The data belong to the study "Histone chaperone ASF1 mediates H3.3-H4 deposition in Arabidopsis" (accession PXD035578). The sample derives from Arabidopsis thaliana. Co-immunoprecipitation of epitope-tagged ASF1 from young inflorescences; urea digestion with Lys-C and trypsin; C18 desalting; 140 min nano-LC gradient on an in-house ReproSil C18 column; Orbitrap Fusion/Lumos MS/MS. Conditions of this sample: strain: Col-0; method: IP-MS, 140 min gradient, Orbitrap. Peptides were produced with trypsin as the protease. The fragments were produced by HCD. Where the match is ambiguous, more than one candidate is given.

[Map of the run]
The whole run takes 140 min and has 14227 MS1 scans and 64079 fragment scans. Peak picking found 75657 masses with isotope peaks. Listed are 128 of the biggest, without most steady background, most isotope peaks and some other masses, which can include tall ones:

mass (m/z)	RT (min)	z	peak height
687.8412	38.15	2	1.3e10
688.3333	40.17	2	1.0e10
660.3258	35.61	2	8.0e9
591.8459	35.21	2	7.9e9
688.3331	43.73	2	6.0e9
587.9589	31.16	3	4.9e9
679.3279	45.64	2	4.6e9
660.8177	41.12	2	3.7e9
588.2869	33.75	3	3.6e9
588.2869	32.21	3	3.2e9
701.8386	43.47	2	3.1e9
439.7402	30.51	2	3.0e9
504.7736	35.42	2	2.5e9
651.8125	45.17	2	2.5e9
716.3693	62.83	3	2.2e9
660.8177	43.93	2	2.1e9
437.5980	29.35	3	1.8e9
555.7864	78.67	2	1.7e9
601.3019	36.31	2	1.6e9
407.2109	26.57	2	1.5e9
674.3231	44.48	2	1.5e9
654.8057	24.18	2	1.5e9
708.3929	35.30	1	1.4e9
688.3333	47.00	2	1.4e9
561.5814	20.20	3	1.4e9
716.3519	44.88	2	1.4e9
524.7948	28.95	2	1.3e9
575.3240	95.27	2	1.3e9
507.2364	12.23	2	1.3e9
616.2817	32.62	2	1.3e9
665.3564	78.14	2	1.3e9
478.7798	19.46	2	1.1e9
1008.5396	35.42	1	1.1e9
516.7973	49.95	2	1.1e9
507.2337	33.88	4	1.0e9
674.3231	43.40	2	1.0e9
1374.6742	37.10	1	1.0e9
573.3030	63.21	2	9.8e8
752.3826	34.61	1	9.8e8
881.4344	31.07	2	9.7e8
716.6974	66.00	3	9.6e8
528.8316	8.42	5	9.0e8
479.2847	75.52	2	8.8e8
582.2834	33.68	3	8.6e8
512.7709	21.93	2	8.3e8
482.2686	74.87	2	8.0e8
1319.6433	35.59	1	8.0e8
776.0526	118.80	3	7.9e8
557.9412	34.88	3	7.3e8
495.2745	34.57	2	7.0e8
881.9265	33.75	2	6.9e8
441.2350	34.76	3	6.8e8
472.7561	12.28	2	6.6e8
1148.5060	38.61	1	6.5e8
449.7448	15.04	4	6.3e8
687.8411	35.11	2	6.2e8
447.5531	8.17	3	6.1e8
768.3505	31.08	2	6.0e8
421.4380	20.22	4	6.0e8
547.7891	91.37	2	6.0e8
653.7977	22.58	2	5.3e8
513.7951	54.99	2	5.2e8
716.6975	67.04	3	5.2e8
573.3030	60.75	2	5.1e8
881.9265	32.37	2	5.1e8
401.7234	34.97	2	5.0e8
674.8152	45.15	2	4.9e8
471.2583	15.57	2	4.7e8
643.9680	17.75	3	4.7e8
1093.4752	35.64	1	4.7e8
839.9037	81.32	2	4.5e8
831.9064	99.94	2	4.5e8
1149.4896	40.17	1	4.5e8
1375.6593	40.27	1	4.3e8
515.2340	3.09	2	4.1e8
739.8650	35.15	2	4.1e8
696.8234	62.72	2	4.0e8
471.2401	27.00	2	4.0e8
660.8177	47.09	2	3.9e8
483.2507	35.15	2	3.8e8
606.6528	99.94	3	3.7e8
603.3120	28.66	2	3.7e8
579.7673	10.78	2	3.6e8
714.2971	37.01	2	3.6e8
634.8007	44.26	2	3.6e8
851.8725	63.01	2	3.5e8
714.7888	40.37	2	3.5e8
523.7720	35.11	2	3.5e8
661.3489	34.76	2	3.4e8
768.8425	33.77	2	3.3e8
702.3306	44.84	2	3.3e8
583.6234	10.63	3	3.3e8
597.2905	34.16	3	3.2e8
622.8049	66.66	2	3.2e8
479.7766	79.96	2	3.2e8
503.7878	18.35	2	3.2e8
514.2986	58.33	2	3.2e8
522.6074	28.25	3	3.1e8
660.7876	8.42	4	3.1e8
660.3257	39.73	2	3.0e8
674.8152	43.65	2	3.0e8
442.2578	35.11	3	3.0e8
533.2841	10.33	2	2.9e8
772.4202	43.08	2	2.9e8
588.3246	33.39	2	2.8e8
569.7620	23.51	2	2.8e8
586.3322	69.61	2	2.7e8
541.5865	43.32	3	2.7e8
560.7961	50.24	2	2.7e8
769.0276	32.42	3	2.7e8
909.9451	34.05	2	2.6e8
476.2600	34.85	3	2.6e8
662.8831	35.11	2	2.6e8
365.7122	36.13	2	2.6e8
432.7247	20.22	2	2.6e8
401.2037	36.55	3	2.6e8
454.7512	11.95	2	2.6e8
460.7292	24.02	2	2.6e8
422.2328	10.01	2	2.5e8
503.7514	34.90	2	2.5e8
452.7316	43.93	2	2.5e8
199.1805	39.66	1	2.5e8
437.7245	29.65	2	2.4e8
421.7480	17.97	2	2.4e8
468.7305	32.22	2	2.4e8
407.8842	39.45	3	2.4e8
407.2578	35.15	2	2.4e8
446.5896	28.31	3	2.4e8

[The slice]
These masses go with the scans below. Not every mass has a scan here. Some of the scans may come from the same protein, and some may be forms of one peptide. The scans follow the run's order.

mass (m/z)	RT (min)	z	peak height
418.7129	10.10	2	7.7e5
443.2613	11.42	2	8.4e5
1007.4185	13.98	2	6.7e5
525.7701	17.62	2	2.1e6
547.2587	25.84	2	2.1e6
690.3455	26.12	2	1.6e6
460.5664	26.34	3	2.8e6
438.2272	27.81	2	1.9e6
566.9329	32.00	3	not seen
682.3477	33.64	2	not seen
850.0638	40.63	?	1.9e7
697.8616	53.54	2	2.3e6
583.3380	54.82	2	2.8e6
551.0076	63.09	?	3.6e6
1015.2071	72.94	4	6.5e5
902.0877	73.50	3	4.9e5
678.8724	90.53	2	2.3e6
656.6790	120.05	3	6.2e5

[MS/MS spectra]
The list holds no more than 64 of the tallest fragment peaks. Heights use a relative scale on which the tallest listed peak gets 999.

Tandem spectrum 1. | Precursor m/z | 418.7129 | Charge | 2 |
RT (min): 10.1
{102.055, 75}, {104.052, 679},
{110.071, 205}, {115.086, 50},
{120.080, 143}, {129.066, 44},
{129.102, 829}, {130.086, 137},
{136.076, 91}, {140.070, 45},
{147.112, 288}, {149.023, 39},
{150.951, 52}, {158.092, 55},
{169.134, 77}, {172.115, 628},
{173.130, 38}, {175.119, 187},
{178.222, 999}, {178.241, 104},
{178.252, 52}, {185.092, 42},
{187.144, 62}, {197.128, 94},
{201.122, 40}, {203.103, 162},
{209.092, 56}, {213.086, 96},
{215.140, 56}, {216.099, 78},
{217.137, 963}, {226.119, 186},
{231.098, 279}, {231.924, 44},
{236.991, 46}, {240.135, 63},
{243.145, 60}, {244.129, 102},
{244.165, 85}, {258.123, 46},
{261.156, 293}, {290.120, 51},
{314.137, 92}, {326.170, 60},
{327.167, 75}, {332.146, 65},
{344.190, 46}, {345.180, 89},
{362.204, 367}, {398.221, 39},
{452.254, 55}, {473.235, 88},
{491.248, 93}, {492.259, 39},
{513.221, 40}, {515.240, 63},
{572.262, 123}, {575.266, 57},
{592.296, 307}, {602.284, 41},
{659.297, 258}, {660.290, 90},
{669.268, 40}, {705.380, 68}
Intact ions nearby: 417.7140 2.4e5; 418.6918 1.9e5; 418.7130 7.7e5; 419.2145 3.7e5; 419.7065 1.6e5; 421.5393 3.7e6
Assigned peaks:
- E immonium, 102.055
- M immonium, 104.052
- y1-H2O, 129.102
- y1-NH3, 130.086
- y1, 147.112
- a2, 217.137
- y2-H2O, 243.145
- y2-NH3, 244.129
- y2, 261.156
- internal TET-H2O, 314.137
- internal TET, 332.146
- y3-H2O, 344.190
- y3-NH3, 345.180
- y3, 362.204
- y4-H2O, 473.235
- y4, 491.248
- y5-NH3, 575.266
- y5, 592.296
- y6, 705.380
Possible identities:
- MLTETNK | 99%
From: Developmental protein SEPALLATA 3 (SEP3, O22456)

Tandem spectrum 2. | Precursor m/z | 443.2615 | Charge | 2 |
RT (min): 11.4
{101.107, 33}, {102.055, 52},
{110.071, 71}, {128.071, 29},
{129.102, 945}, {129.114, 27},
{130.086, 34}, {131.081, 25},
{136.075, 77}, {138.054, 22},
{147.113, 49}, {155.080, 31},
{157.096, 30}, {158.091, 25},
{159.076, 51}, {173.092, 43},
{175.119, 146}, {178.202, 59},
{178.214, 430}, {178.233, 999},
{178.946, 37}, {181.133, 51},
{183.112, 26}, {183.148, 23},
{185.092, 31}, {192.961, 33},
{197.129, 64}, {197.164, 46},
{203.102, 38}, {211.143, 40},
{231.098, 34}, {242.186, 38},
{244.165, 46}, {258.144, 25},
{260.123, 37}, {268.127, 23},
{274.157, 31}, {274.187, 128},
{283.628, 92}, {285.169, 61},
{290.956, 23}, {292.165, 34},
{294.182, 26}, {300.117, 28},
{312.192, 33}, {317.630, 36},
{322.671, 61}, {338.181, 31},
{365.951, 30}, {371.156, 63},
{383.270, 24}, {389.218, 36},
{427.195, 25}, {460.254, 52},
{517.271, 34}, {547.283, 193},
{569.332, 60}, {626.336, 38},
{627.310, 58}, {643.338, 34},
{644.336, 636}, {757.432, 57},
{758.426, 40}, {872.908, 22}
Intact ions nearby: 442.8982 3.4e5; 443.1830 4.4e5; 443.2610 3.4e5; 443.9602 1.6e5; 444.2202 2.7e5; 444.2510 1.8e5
Assigned peaks:
- a1, 101.107
- E immonium, 102.055
- R immonium, 129.114
- y1-NH3, 158.091
- y1, 175.119
- b2, 242.186
- y2, 274.187
- y6²⁺, 322.671
- internal PSGE, 371.156
- y4, 460.254
- y5, 547.283
- y6-NH3, 627.310
- y6, 644.336
Possible identities:
- KLPSGEVR | 99%
From: Large ribosomal subunit protein uL2cz/uL2cy (rpl2-A, P56791)

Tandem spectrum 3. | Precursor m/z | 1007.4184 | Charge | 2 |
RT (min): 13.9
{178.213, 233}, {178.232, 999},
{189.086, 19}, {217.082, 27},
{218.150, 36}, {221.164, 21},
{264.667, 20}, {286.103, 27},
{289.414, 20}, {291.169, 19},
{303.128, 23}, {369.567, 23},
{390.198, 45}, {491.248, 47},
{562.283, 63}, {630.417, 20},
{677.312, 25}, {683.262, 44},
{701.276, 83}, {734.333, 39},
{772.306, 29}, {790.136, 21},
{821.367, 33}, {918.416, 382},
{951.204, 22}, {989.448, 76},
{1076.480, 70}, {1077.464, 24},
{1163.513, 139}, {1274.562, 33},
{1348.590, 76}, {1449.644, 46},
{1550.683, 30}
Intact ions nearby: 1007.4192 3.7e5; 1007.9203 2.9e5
Assigned peaks:
- a2, 189.086
- b2, 217.082
- y2, 218.150
- b3-H2O, 286.103
- internal QSS, 303.128
- y4, 390.198
- y5, 491.248
- y6, 562.283
- y7, 677.312
- y8, 734.333
- y9, 821.367
- y10, 918.416
- y11, 989.448
- y12, 1076.480
- y13, 1163.513
- y14-NH3, 1274.562
- y15, 1348.590
- y16, 1449.644
- y17, 1550.683
Possible identities:
- DTSC[Carbamidomethyl]TTGQSSAPSGDATGDAK | 99%
From: Ubiquitin-like domain-containing protein (Q9FH07)

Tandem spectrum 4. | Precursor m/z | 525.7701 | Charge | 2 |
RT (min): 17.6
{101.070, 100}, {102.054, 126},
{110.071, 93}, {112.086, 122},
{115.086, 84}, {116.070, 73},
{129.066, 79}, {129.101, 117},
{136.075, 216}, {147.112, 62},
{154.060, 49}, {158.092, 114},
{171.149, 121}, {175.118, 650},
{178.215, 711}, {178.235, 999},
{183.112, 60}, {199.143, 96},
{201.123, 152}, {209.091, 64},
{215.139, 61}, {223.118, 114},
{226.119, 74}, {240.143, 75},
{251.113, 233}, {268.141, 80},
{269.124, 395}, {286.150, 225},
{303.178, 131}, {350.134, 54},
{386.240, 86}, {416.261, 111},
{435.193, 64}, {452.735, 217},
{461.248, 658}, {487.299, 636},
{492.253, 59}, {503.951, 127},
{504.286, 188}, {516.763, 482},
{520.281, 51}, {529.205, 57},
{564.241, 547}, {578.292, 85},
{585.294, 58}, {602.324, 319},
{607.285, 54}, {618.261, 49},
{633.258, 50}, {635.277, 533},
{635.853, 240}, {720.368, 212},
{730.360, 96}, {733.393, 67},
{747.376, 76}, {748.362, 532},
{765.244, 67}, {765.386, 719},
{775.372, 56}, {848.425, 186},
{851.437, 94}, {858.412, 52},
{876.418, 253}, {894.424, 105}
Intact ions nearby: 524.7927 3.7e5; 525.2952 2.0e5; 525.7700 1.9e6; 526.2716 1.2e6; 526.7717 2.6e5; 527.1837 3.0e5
Assigned peaks:
- Q immonium, 101.070
- a1, 102.054
- R-NH3 immonium, 112.086
- Y immonium, 136.075
- y1-NH3, 158.092
- y1, 175.118
- b2-H2O, 268.141
- b2-NH3, 269.124
- b2, 286.150
- y2, 303.178
- internal YDA, 350.134
- y3, 416.261
- y7-NH3²⁺, 452.735
- y7²⁺, 461.248
- y4, 487.299
- precursor-H2O²⁺, 516.763
- b4, 564.241
- y5-NH3, 585.294
- y5, 602.324
- a5, 607.285
- b5, 635.277
- a6, 720.368
- y6-H2O, 747.376
- b6, 748.362
- y6, 765.386
- a7, 848.425
- b7-H2O, 858.412
- b7, 876.418
Possible identities:
- ERYDALQR | 99%
From: Developmental protein SEPALLATA 3 (SEP3, O22456)

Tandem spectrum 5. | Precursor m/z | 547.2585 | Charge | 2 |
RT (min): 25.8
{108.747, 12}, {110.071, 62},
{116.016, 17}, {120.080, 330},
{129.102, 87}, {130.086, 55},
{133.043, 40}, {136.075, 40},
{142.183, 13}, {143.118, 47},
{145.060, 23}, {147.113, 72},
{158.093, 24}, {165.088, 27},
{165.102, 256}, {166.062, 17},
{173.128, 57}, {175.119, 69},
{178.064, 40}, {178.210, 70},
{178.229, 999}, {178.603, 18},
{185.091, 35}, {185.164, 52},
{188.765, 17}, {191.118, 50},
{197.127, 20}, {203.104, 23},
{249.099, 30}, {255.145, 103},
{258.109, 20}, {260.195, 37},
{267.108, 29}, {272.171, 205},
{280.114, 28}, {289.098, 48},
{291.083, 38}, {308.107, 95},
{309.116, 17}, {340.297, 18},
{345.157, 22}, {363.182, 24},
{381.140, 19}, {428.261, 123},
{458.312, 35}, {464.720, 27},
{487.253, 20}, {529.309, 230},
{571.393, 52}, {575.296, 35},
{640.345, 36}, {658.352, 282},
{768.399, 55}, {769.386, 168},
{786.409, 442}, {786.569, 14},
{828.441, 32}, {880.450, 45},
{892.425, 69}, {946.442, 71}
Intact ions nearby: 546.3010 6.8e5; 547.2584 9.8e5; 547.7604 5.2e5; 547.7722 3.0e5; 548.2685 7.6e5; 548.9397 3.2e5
Assigned peaks:
- F immonium, 120.080
- C(cam) immonium, 133.043
- y1-NH3, 158.093
- y1, 175.119
- internal VP, 197.127
- y2-NH3, 255.145
- internal QE, 258.109
- y2, 272.171
- a2, 280.114
- internal C[Carbamidomethyl]Q, 289.098
- b2, 308.107
- y4, 428.261
- y8-H2O²⁺, 464.720
- y5, 529.309
- y6-H2O, 640.345
- y6, 658.352
- y7-H2O, 768.399
- y7-NH3, 769.386
- y7, 786.409
- y8, 946.442
Possible identities:
- FC[Carbamidomethyl]QETGVPR | 99%
From: Zinc-finger homeodomain protein 1 (ZHD1, Q9FKP8)

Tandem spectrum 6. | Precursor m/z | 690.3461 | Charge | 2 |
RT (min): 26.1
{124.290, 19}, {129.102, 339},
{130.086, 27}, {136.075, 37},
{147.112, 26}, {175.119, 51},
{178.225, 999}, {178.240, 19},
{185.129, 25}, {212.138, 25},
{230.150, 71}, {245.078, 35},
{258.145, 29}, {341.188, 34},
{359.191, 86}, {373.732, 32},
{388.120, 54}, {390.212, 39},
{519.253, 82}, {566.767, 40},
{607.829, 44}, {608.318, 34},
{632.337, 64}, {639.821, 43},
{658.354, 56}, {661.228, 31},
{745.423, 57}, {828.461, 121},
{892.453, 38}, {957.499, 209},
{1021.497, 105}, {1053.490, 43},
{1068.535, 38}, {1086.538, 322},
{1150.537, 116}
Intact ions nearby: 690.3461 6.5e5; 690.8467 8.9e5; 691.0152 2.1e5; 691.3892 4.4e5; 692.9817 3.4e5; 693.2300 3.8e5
Assigned peaks:
- y1, 175.119
- b2-H2O, 212.138
- b2, 230.150
- b3, 359.191
- y3, 390.212
- y4, 519.253
- y9-H2O²⁺, 566.767
- y5, 632.337
- y10²⁺, 639.821
- y6, 745.423
- y7-CH4SO, 828.461
- y7, 892.453
- y8-CH4SO, 957.499
- y8, 1021.497
- y9-CH4SO, 1086.538
- y9, 1150.537
Possible identities:
- TKEEM[Oxidation]LLETNR | 99%
From: Agamous-like MADS-box protein AGL3 (AGL3, P29383)

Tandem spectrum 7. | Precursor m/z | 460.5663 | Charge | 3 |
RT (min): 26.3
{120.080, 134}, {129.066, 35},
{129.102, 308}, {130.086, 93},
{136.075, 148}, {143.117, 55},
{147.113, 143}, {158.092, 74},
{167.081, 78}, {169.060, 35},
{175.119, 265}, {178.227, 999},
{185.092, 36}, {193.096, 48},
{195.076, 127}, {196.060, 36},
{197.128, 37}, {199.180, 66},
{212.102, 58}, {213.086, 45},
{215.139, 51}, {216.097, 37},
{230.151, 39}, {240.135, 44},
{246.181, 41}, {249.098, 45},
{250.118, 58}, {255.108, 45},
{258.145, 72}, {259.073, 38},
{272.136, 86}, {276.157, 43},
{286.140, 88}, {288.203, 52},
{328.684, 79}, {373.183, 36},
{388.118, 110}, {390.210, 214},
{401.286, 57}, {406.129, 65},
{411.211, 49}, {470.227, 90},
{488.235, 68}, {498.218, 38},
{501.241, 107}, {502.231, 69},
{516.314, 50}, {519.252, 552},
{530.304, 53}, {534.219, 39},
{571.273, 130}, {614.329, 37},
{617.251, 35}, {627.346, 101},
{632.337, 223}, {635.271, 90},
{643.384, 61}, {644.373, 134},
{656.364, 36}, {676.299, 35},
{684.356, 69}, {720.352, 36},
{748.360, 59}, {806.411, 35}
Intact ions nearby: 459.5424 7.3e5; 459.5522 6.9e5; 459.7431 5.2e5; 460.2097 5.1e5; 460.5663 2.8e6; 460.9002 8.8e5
The same neutral mass as scan 6, at another charge and at about the same time. Recurring here: that scan's b2, y1, y3, y4 and y5.
Assigned peaks:
- y1-NH3, 158.092
- y1, 175.119
- b2, 230.151
- y2-NH3, 272.136
- y3-NH3, 373.183
- internal EEM[Oxidation]-H2O, 388.118
- y3, 390.210
- internal EEM[Oxidation], 406.129
- b4-H2O, 470.227
- b4, 488.235
- y4-H2O, 501.241
- y4-NH3, 502.231
- y4, 519.252
- b5-CH4SO, 571.273
- y5-H2O, 614.329
- y5, 632.337
- b5, 635.271
- b6-CH4SO, 684.356
- b6, 748.360
Possible identities:
- TKEEM[Oxidation]LLETNR | 99%
From: Agamous-like MADS-box protein AGL3 (AGL3, P29383)

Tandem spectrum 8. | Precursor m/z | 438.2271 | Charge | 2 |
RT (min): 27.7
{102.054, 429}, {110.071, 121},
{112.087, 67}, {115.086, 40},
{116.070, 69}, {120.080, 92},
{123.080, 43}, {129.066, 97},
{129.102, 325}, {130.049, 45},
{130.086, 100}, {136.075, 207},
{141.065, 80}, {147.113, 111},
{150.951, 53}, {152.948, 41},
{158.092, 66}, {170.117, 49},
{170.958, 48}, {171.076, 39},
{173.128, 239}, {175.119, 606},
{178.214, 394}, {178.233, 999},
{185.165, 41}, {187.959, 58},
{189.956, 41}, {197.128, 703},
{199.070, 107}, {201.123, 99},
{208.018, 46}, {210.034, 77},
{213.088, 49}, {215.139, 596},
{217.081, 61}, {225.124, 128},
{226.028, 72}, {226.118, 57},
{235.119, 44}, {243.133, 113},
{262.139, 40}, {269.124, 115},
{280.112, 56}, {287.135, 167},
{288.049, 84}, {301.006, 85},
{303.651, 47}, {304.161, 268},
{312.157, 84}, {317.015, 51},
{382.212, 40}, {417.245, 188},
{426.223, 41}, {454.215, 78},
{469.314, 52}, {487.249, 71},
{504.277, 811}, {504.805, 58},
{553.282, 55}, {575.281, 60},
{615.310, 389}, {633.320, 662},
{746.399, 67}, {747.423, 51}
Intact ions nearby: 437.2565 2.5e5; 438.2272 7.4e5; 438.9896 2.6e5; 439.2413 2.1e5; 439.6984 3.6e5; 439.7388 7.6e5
Assigned peaks:
- a1, 102.054
- R-NH3 immonium, 112.087
- y1-NH3, 158.092
- internal SL-CO, 173.128
- y1, 175.119
- internal ES-H2O, 199.070
- internal SL, 201.123
- a2, 215.139
- internal ES, 217.081
- b2-H2O, 225.124
- b2, 243.133
- y2-NH3, 287.135
- y2, 304.161
- y3, 417.245
- y4-NH3, 487.249
- y4, 504.277
- y5-H2O, 615.310
- y5, 633.320
- y6, 746.399
Possible identities:
- ELESLER | 98%
From: Developmental protein SEPALLATA 3 (SEP3, O22456)

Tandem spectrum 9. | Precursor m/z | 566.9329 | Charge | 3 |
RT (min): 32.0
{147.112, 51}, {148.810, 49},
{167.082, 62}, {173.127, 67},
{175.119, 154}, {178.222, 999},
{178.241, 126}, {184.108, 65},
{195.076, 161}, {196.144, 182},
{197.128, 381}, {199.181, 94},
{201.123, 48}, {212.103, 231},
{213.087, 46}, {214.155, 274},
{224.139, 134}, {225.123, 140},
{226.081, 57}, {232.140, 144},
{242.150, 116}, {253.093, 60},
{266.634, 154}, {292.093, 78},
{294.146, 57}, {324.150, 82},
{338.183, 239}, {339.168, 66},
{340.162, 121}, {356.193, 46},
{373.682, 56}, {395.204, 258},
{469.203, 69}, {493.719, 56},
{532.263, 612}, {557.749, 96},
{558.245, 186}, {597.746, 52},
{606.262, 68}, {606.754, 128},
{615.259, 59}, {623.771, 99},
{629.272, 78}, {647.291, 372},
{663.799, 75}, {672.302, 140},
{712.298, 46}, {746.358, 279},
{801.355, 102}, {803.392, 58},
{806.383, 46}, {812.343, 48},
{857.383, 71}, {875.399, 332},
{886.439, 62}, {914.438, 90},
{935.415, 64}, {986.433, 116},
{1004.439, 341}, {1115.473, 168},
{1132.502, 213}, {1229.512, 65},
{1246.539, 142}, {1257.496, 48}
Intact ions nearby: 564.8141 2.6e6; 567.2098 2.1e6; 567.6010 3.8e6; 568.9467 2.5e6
Assigned peaks:
- y1, 175.119
- internal NP-CO, 184.108
- internal NP, 212.103
- a2, 214.155
- b2-H2O, 224.139
- b2-NH3, 225.123
- y2, 232.140
- b2, 242.150
- internal DH, 253.093
- y4²⁺, 266.634
- y5²⁺, 324.150
- b3-H2O, 338.183
- b3-NH3, 339.168
- internal PNQ, 340.162
- b3, 356.193
- y6²⁺, 373.682
- y3, 395.204
- internal PNQE, 469.203
- y8-H2O²⁺, 493.719
- y4, 532.263
- y9-H2O²⁺, 557.749
- y9-NH3²⁺, 558.245
- y10-NH3²⁺, 615.259
- y10²⁺, 623.771
- y5, 647.291
- y11²⁺, 672.302
- y6, 746.358
- b7-H2O, 806.383
- y7-H2O, 857.383
- y7, 875.399
- b8-H2O, 935.415
- y8-H2O, 986.433
- y8, 1004.439
- y9-NH3, 1115.473
- y9, 1132.502
- y10-NH3, 1229.512
- y10, 1246.539
Possible identities:
- QLNPNQEEVDHYGR | 99%
From: Developmental protein SEPALLATA 3 (SEP3, O22456)

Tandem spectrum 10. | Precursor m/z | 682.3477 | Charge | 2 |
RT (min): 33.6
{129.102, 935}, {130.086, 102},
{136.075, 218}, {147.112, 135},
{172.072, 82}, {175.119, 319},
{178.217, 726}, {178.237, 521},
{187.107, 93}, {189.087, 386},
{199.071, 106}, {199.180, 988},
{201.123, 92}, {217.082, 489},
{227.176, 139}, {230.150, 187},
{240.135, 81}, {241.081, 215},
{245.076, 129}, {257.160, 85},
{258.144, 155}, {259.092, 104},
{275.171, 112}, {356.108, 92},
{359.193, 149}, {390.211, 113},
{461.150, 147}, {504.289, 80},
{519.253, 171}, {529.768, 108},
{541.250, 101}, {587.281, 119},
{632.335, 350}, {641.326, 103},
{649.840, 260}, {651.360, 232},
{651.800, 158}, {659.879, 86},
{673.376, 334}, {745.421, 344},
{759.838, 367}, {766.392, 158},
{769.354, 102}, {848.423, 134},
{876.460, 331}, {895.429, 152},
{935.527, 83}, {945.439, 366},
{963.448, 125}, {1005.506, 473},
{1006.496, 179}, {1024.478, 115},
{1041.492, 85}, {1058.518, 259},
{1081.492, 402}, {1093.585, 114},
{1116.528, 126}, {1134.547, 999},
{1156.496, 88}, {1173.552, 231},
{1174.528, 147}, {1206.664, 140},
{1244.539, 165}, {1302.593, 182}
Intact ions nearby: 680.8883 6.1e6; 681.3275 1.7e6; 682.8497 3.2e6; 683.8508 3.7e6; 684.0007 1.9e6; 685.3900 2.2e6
Compared with scan 7, the neutral mass is about 16.00 Da lighter. Recurring here: scan 7's b2, y1, y3, y4 and y5.
Assigned peaks:
- y1, 175.119
- b2, 230.150
- b3, 359.193
- y3, 390.211
- y4, 519.253
- y5, 632.335
- y6, 745.421
- y7, 876.460
- y8, 1005.506
- b9-NH3, 1058.518
- y9-H2O, 1116.528
- y9, 1134.547
Possible identities:
- TKEEMLLETNR | 99%
From: Agamous-like MADS-box protein AGL3 (AGL3, P29383)

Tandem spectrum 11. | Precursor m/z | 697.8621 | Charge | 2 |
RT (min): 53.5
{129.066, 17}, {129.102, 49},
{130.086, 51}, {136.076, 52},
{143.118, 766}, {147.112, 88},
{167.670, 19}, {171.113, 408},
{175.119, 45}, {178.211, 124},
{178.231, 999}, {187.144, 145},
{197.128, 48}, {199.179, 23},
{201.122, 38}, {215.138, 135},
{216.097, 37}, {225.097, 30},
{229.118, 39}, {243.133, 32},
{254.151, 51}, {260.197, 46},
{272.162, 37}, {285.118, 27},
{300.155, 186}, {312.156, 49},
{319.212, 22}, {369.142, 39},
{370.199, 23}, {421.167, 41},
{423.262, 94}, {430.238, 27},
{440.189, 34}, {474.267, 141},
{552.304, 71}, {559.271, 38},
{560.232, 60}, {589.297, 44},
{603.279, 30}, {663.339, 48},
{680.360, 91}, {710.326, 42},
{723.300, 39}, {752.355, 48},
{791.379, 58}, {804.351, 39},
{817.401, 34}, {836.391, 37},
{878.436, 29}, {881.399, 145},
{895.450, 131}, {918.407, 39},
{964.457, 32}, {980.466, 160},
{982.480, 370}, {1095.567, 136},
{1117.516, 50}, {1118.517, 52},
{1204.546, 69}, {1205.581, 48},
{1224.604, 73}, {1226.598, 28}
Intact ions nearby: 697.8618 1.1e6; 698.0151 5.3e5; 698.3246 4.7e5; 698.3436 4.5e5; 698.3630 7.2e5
Assigned peaks:
- y1-H2O, 129.102
- y1-NH3, 130.086
- Y immonium, 136.076
- a2, 143.118
- y1, 147.112
- b2, 171.113
- internal LS, 201.122
- internal EL-CO, 215.138
- internal SQ, 216.097
- internal VE, 229.118
- internal EL, 243.133
- y2, 260.197
- a3, 272.162
- b3, 300.155
- y3, 423.262
- y4, 552.304
- y5-NH3, 663.339
- y5, 680.360
- y7, 895.450
- y8, 982.480
- y9, 1095.567
- b10-H2O, 1117.516
- b10-H2O+i, 1118.517
- y10, 1224.604
Possible identities:
- AVELSSQQEYLK | 99%
From: Developmental protein SEPALLATA 3 (SEP3, O22456)

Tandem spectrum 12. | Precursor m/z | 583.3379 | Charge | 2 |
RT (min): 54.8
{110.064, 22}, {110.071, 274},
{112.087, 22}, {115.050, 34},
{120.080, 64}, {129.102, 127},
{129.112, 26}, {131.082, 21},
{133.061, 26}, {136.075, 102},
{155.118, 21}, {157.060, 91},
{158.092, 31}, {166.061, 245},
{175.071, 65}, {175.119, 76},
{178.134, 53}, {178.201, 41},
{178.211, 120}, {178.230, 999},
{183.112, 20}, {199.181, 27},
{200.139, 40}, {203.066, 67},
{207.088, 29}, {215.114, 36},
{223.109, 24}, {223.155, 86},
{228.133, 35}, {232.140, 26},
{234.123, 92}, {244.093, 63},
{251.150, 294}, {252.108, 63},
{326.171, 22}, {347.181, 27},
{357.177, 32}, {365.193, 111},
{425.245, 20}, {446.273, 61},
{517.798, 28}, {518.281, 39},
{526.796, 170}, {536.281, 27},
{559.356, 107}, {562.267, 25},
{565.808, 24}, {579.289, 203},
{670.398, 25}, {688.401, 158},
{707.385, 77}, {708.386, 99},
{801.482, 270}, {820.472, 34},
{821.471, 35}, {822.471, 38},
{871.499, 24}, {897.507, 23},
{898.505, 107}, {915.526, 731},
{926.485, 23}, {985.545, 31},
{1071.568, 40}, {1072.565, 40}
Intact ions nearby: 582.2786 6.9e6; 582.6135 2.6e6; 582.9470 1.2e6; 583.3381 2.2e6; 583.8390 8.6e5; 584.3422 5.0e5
Assigned peaks:
- H immonium, 110.071
- R-NH3 immonium, 112.087
- R immonium, 129.112
- y1-NH3, 158.092
- y1, 175.119
- internal NI-CO, 200.139
- y2-NH3, 215.114
- a2, 223.155
- internal NI, 228.133
- y2, 232.140
- b2, 251.150
- internal HN, 252.108
- b3-H2O, 347.181
- internal NIE, 357.177
- b3, 365.193
- y4, 446.273
- y9-NH3²⁺, 518.281
- y9²⁺, 526.796
- y5, 559.356
- y6, 688.401
- y7, 801.482
- y8-H2O, 897.507
- y8-NH3, 898.505
- y8, 915.526
Possible identities:
- IHNIEITLGR | 99%
From: Large ribosomal subunit protein uL2cz/uL2cy (rpl2-A, P56791)

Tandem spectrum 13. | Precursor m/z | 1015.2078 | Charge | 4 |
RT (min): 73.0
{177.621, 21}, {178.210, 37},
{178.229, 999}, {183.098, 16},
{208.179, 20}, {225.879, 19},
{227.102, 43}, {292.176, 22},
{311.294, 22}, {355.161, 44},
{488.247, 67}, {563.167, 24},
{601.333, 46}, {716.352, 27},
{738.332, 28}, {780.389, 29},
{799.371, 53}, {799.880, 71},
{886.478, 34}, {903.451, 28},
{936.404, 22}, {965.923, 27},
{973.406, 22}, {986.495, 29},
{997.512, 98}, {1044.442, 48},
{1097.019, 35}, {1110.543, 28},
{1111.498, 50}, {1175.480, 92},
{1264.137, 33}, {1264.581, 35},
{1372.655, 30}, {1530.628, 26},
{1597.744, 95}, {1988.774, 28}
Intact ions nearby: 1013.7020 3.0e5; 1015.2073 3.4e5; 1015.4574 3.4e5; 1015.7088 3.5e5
Assigned peaks:
- internal PEQ, 355.161
- y4, 488.247
- y5, 601.333
- y6, 716.352
- y15²⁺, 799.371
- y15²⁺+i, 799.880
- b10, 973.406
- b11, 1044.442
- y10, 1110.543
- b12, 1175.480
- y15, 1597.744
Possible identities:
- DM[Oxidation]STGHGVATAMPEQPTNIATTC[Carbamidomethyl]APESSSGSLHDLPSER with an M+2 precursor | 55%
From: Ubiquitin-like domain-containing protein (Q9FH07), if the peptide is right

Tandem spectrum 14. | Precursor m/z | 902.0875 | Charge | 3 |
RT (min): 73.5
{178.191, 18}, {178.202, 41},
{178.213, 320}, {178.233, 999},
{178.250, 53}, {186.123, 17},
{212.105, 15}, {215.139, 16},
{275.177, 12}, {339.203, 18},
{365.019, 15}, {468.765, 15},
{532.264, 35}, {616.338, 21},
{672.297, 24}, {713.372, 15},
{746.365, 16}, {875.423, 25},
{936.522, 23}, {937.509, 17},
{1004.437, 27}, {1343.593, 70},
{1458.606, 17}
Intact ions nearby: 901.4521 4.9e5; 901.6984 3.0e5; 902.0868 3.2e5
Assigned peaks:
- y4, 532.264
- y11²⁺, 672.297
- y6, 746.365
- y8, 1004.437
- y11, 1343.593
Possible identities:
- LADGYQM[Oxidation]PLQLNPNQEEVDHYGR with an M+1 precursor | 60%
From: Developmental protein SEPALLATA 3 (SEP3, O22456), if the peptide is right

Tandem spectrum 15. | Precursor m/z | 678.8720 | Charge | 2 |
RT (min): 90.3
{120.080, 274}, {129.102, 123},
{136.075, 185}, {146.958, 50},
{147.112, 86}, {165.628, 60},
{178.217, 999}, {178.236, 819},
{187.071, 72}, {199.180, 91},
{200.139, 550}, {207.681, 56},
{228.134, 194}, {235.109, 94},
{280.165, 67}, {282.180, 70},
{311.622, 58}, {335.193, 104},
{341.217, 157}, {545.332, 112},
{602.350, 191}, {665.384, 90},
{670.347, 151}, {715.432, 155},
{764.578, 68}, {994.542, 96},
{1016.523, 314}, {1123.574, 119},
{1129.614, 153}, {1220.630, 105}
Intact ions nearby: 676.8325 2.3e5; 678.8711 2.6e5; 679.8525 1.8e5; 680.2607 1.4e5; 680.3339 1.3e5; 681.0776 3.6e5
Assigned peaks:
- y1-H2O, 129.102
- y1, 147.112
- a2, 200.139
- b2, 228.134
- y3, 335.193
- b3, 341.217
- y5, 545.332
- y6, 602.350
- y7, 715.432
- y10, 1016.523
- y11, 1129.614
Possible identities:
- NLLGEDLGPLSTK | 99%
From: Developmental protein SEPALLATA 3 (SEP3, O22456)

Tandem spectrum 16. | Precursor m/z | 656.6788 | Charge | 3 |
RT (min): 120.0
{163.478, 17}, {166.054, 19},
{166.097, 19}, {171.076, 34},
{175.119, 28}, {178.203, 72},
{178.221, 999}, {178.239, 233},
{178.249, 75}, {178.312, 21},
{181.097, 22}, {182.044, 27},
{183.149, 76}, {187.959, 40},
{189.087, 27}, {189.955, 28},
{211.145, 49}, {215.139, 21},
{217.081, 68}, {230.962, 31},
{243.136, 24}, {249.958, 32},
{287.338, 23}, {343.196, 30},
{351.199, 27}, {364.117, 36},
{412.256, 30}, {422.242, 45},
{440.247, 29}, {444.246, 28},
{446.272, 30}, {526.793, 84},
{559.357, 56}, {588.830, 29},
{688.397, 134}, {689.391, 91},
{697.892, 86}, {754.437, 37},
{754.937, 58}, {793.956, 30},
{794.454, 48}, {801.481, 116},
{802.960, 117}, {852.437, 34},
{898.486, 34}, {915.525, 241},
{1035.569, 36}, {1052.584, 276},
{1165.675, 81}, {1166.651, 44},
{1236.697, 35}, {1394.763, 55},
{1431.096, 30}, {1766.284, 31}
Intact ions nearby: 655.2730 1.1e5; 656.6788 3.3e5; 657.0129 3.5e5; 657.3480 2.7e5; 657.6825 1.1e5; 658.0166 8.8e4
Relative to scan 12, the neutral mass is about 802.35 Da heavier. The peaks in common include that scan's y1, y4, y5, y6, y7, y8 and y9²⁺.
Assigned peaks:
- y1, 175.119
- internal PL-CO, 183.149
- a2, 189.087
- internal PL, 211.145
- internal IT, 215.139
- b2, 217.081
- internal IE, 243.136
- internal LGTA, 343.196
- b3, 364.117
- internal PLGTA, 440.247
- y4, 446.272
- y9²⁺, 526.793
- y5, 559.357
- y6, 688.397
- y13²⁺, 697.892
- y14²⁺, 754.437
- y14²⁺+i, 754.937
- y15-H2O²⁺, 793.956
- y15-NH3²⁺, 794.454
- y7, 801.481
- y15²⁺, 802.960
- y8, 915.525
- y9-NH3, 1035.569
- y9, 1052.584
- y10, 1165.675
- y11, 1236.697
- y13, 1394.763
Possible identities:
- TDM[Oxidation]PLGTAIHNIEITLGR | 99%
From: Large ribosomal subunit protein uL2cz/uL2cy (rpl2-A, P56791)

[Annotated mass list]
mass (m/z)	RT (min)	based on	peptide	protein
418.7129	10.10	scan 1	MLTETNK	SEP3
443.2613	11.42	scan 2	KLPSGEVR	rpl2-A
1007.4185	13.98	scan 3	DTSC[Carbamidomethyl]TTGQSSAPSGDATGDAK	Ubiquitin-like domain-containing protein (Q9FH07)
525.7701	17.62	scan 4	ERYDALQR	SEP3
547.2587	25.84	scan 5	FC[Carbamidomethyl]QETGVPR	ZHD1
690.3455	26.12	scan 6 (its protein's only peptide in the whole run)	TKEEM[Oxidation]LLETNR	AGL3 (rests on one peptide)
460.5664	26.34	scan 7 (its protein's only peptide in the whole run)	TKEEM[Oxidation]LLETNR	AGL3 (rests on one peptide)
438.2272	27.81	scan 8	ELESLER	SEP3
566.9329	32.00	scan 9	QLNPNQEEVDHYGR	SEP3
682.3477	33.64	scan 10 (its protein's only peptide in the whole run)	TKEEMLLETNR	AGL3 (rests on one peptide)
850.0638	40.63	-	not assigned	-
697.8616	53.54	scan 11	AVELSSQQEYLK	SEP3
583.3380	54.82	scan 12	IHNIEITLGR	rpl2-A
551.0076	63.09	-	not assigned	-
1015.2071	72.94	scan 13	DM[Oxidation]STGHGVATAMPEQPTNIATTC[Carbamidomethyl]APESSSGSLHDLPSER with an M+2 precursor (uncertain)	Ubiquitin-like domain-containing protein (Q9FH07), if the peptide is right
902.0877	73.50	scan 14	LADGYQM[Oxidation]PLQLNPNQEEVDHYGR with an M+1 precursor (uncertain)	SEP3, if the peptide is right
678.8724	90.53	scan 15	NLLGEDLGPLSTK	SEP3
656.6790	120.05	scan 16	TDM[Oxidation]PLGTAIHNIEITLGR	rpl2-A

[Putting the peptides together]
- Scans 1, 4, 8, 9, 11 and 15: 6 peptides of Developmental protein SEPALLATA 3 (SEP3, O22456). These scans cover residues 89-100, 103-110, 114-133, 163-169 and 184-197 of its 251 residues. Scan 14 may belong here too.
- Scans 2, 12 and 16: 3 peptides of Large ribosomal subunit protein uL2cz/uL2cy (rpl2-A, P56791). These scans cover residues 131-148 and 173-180 of its 274 residues.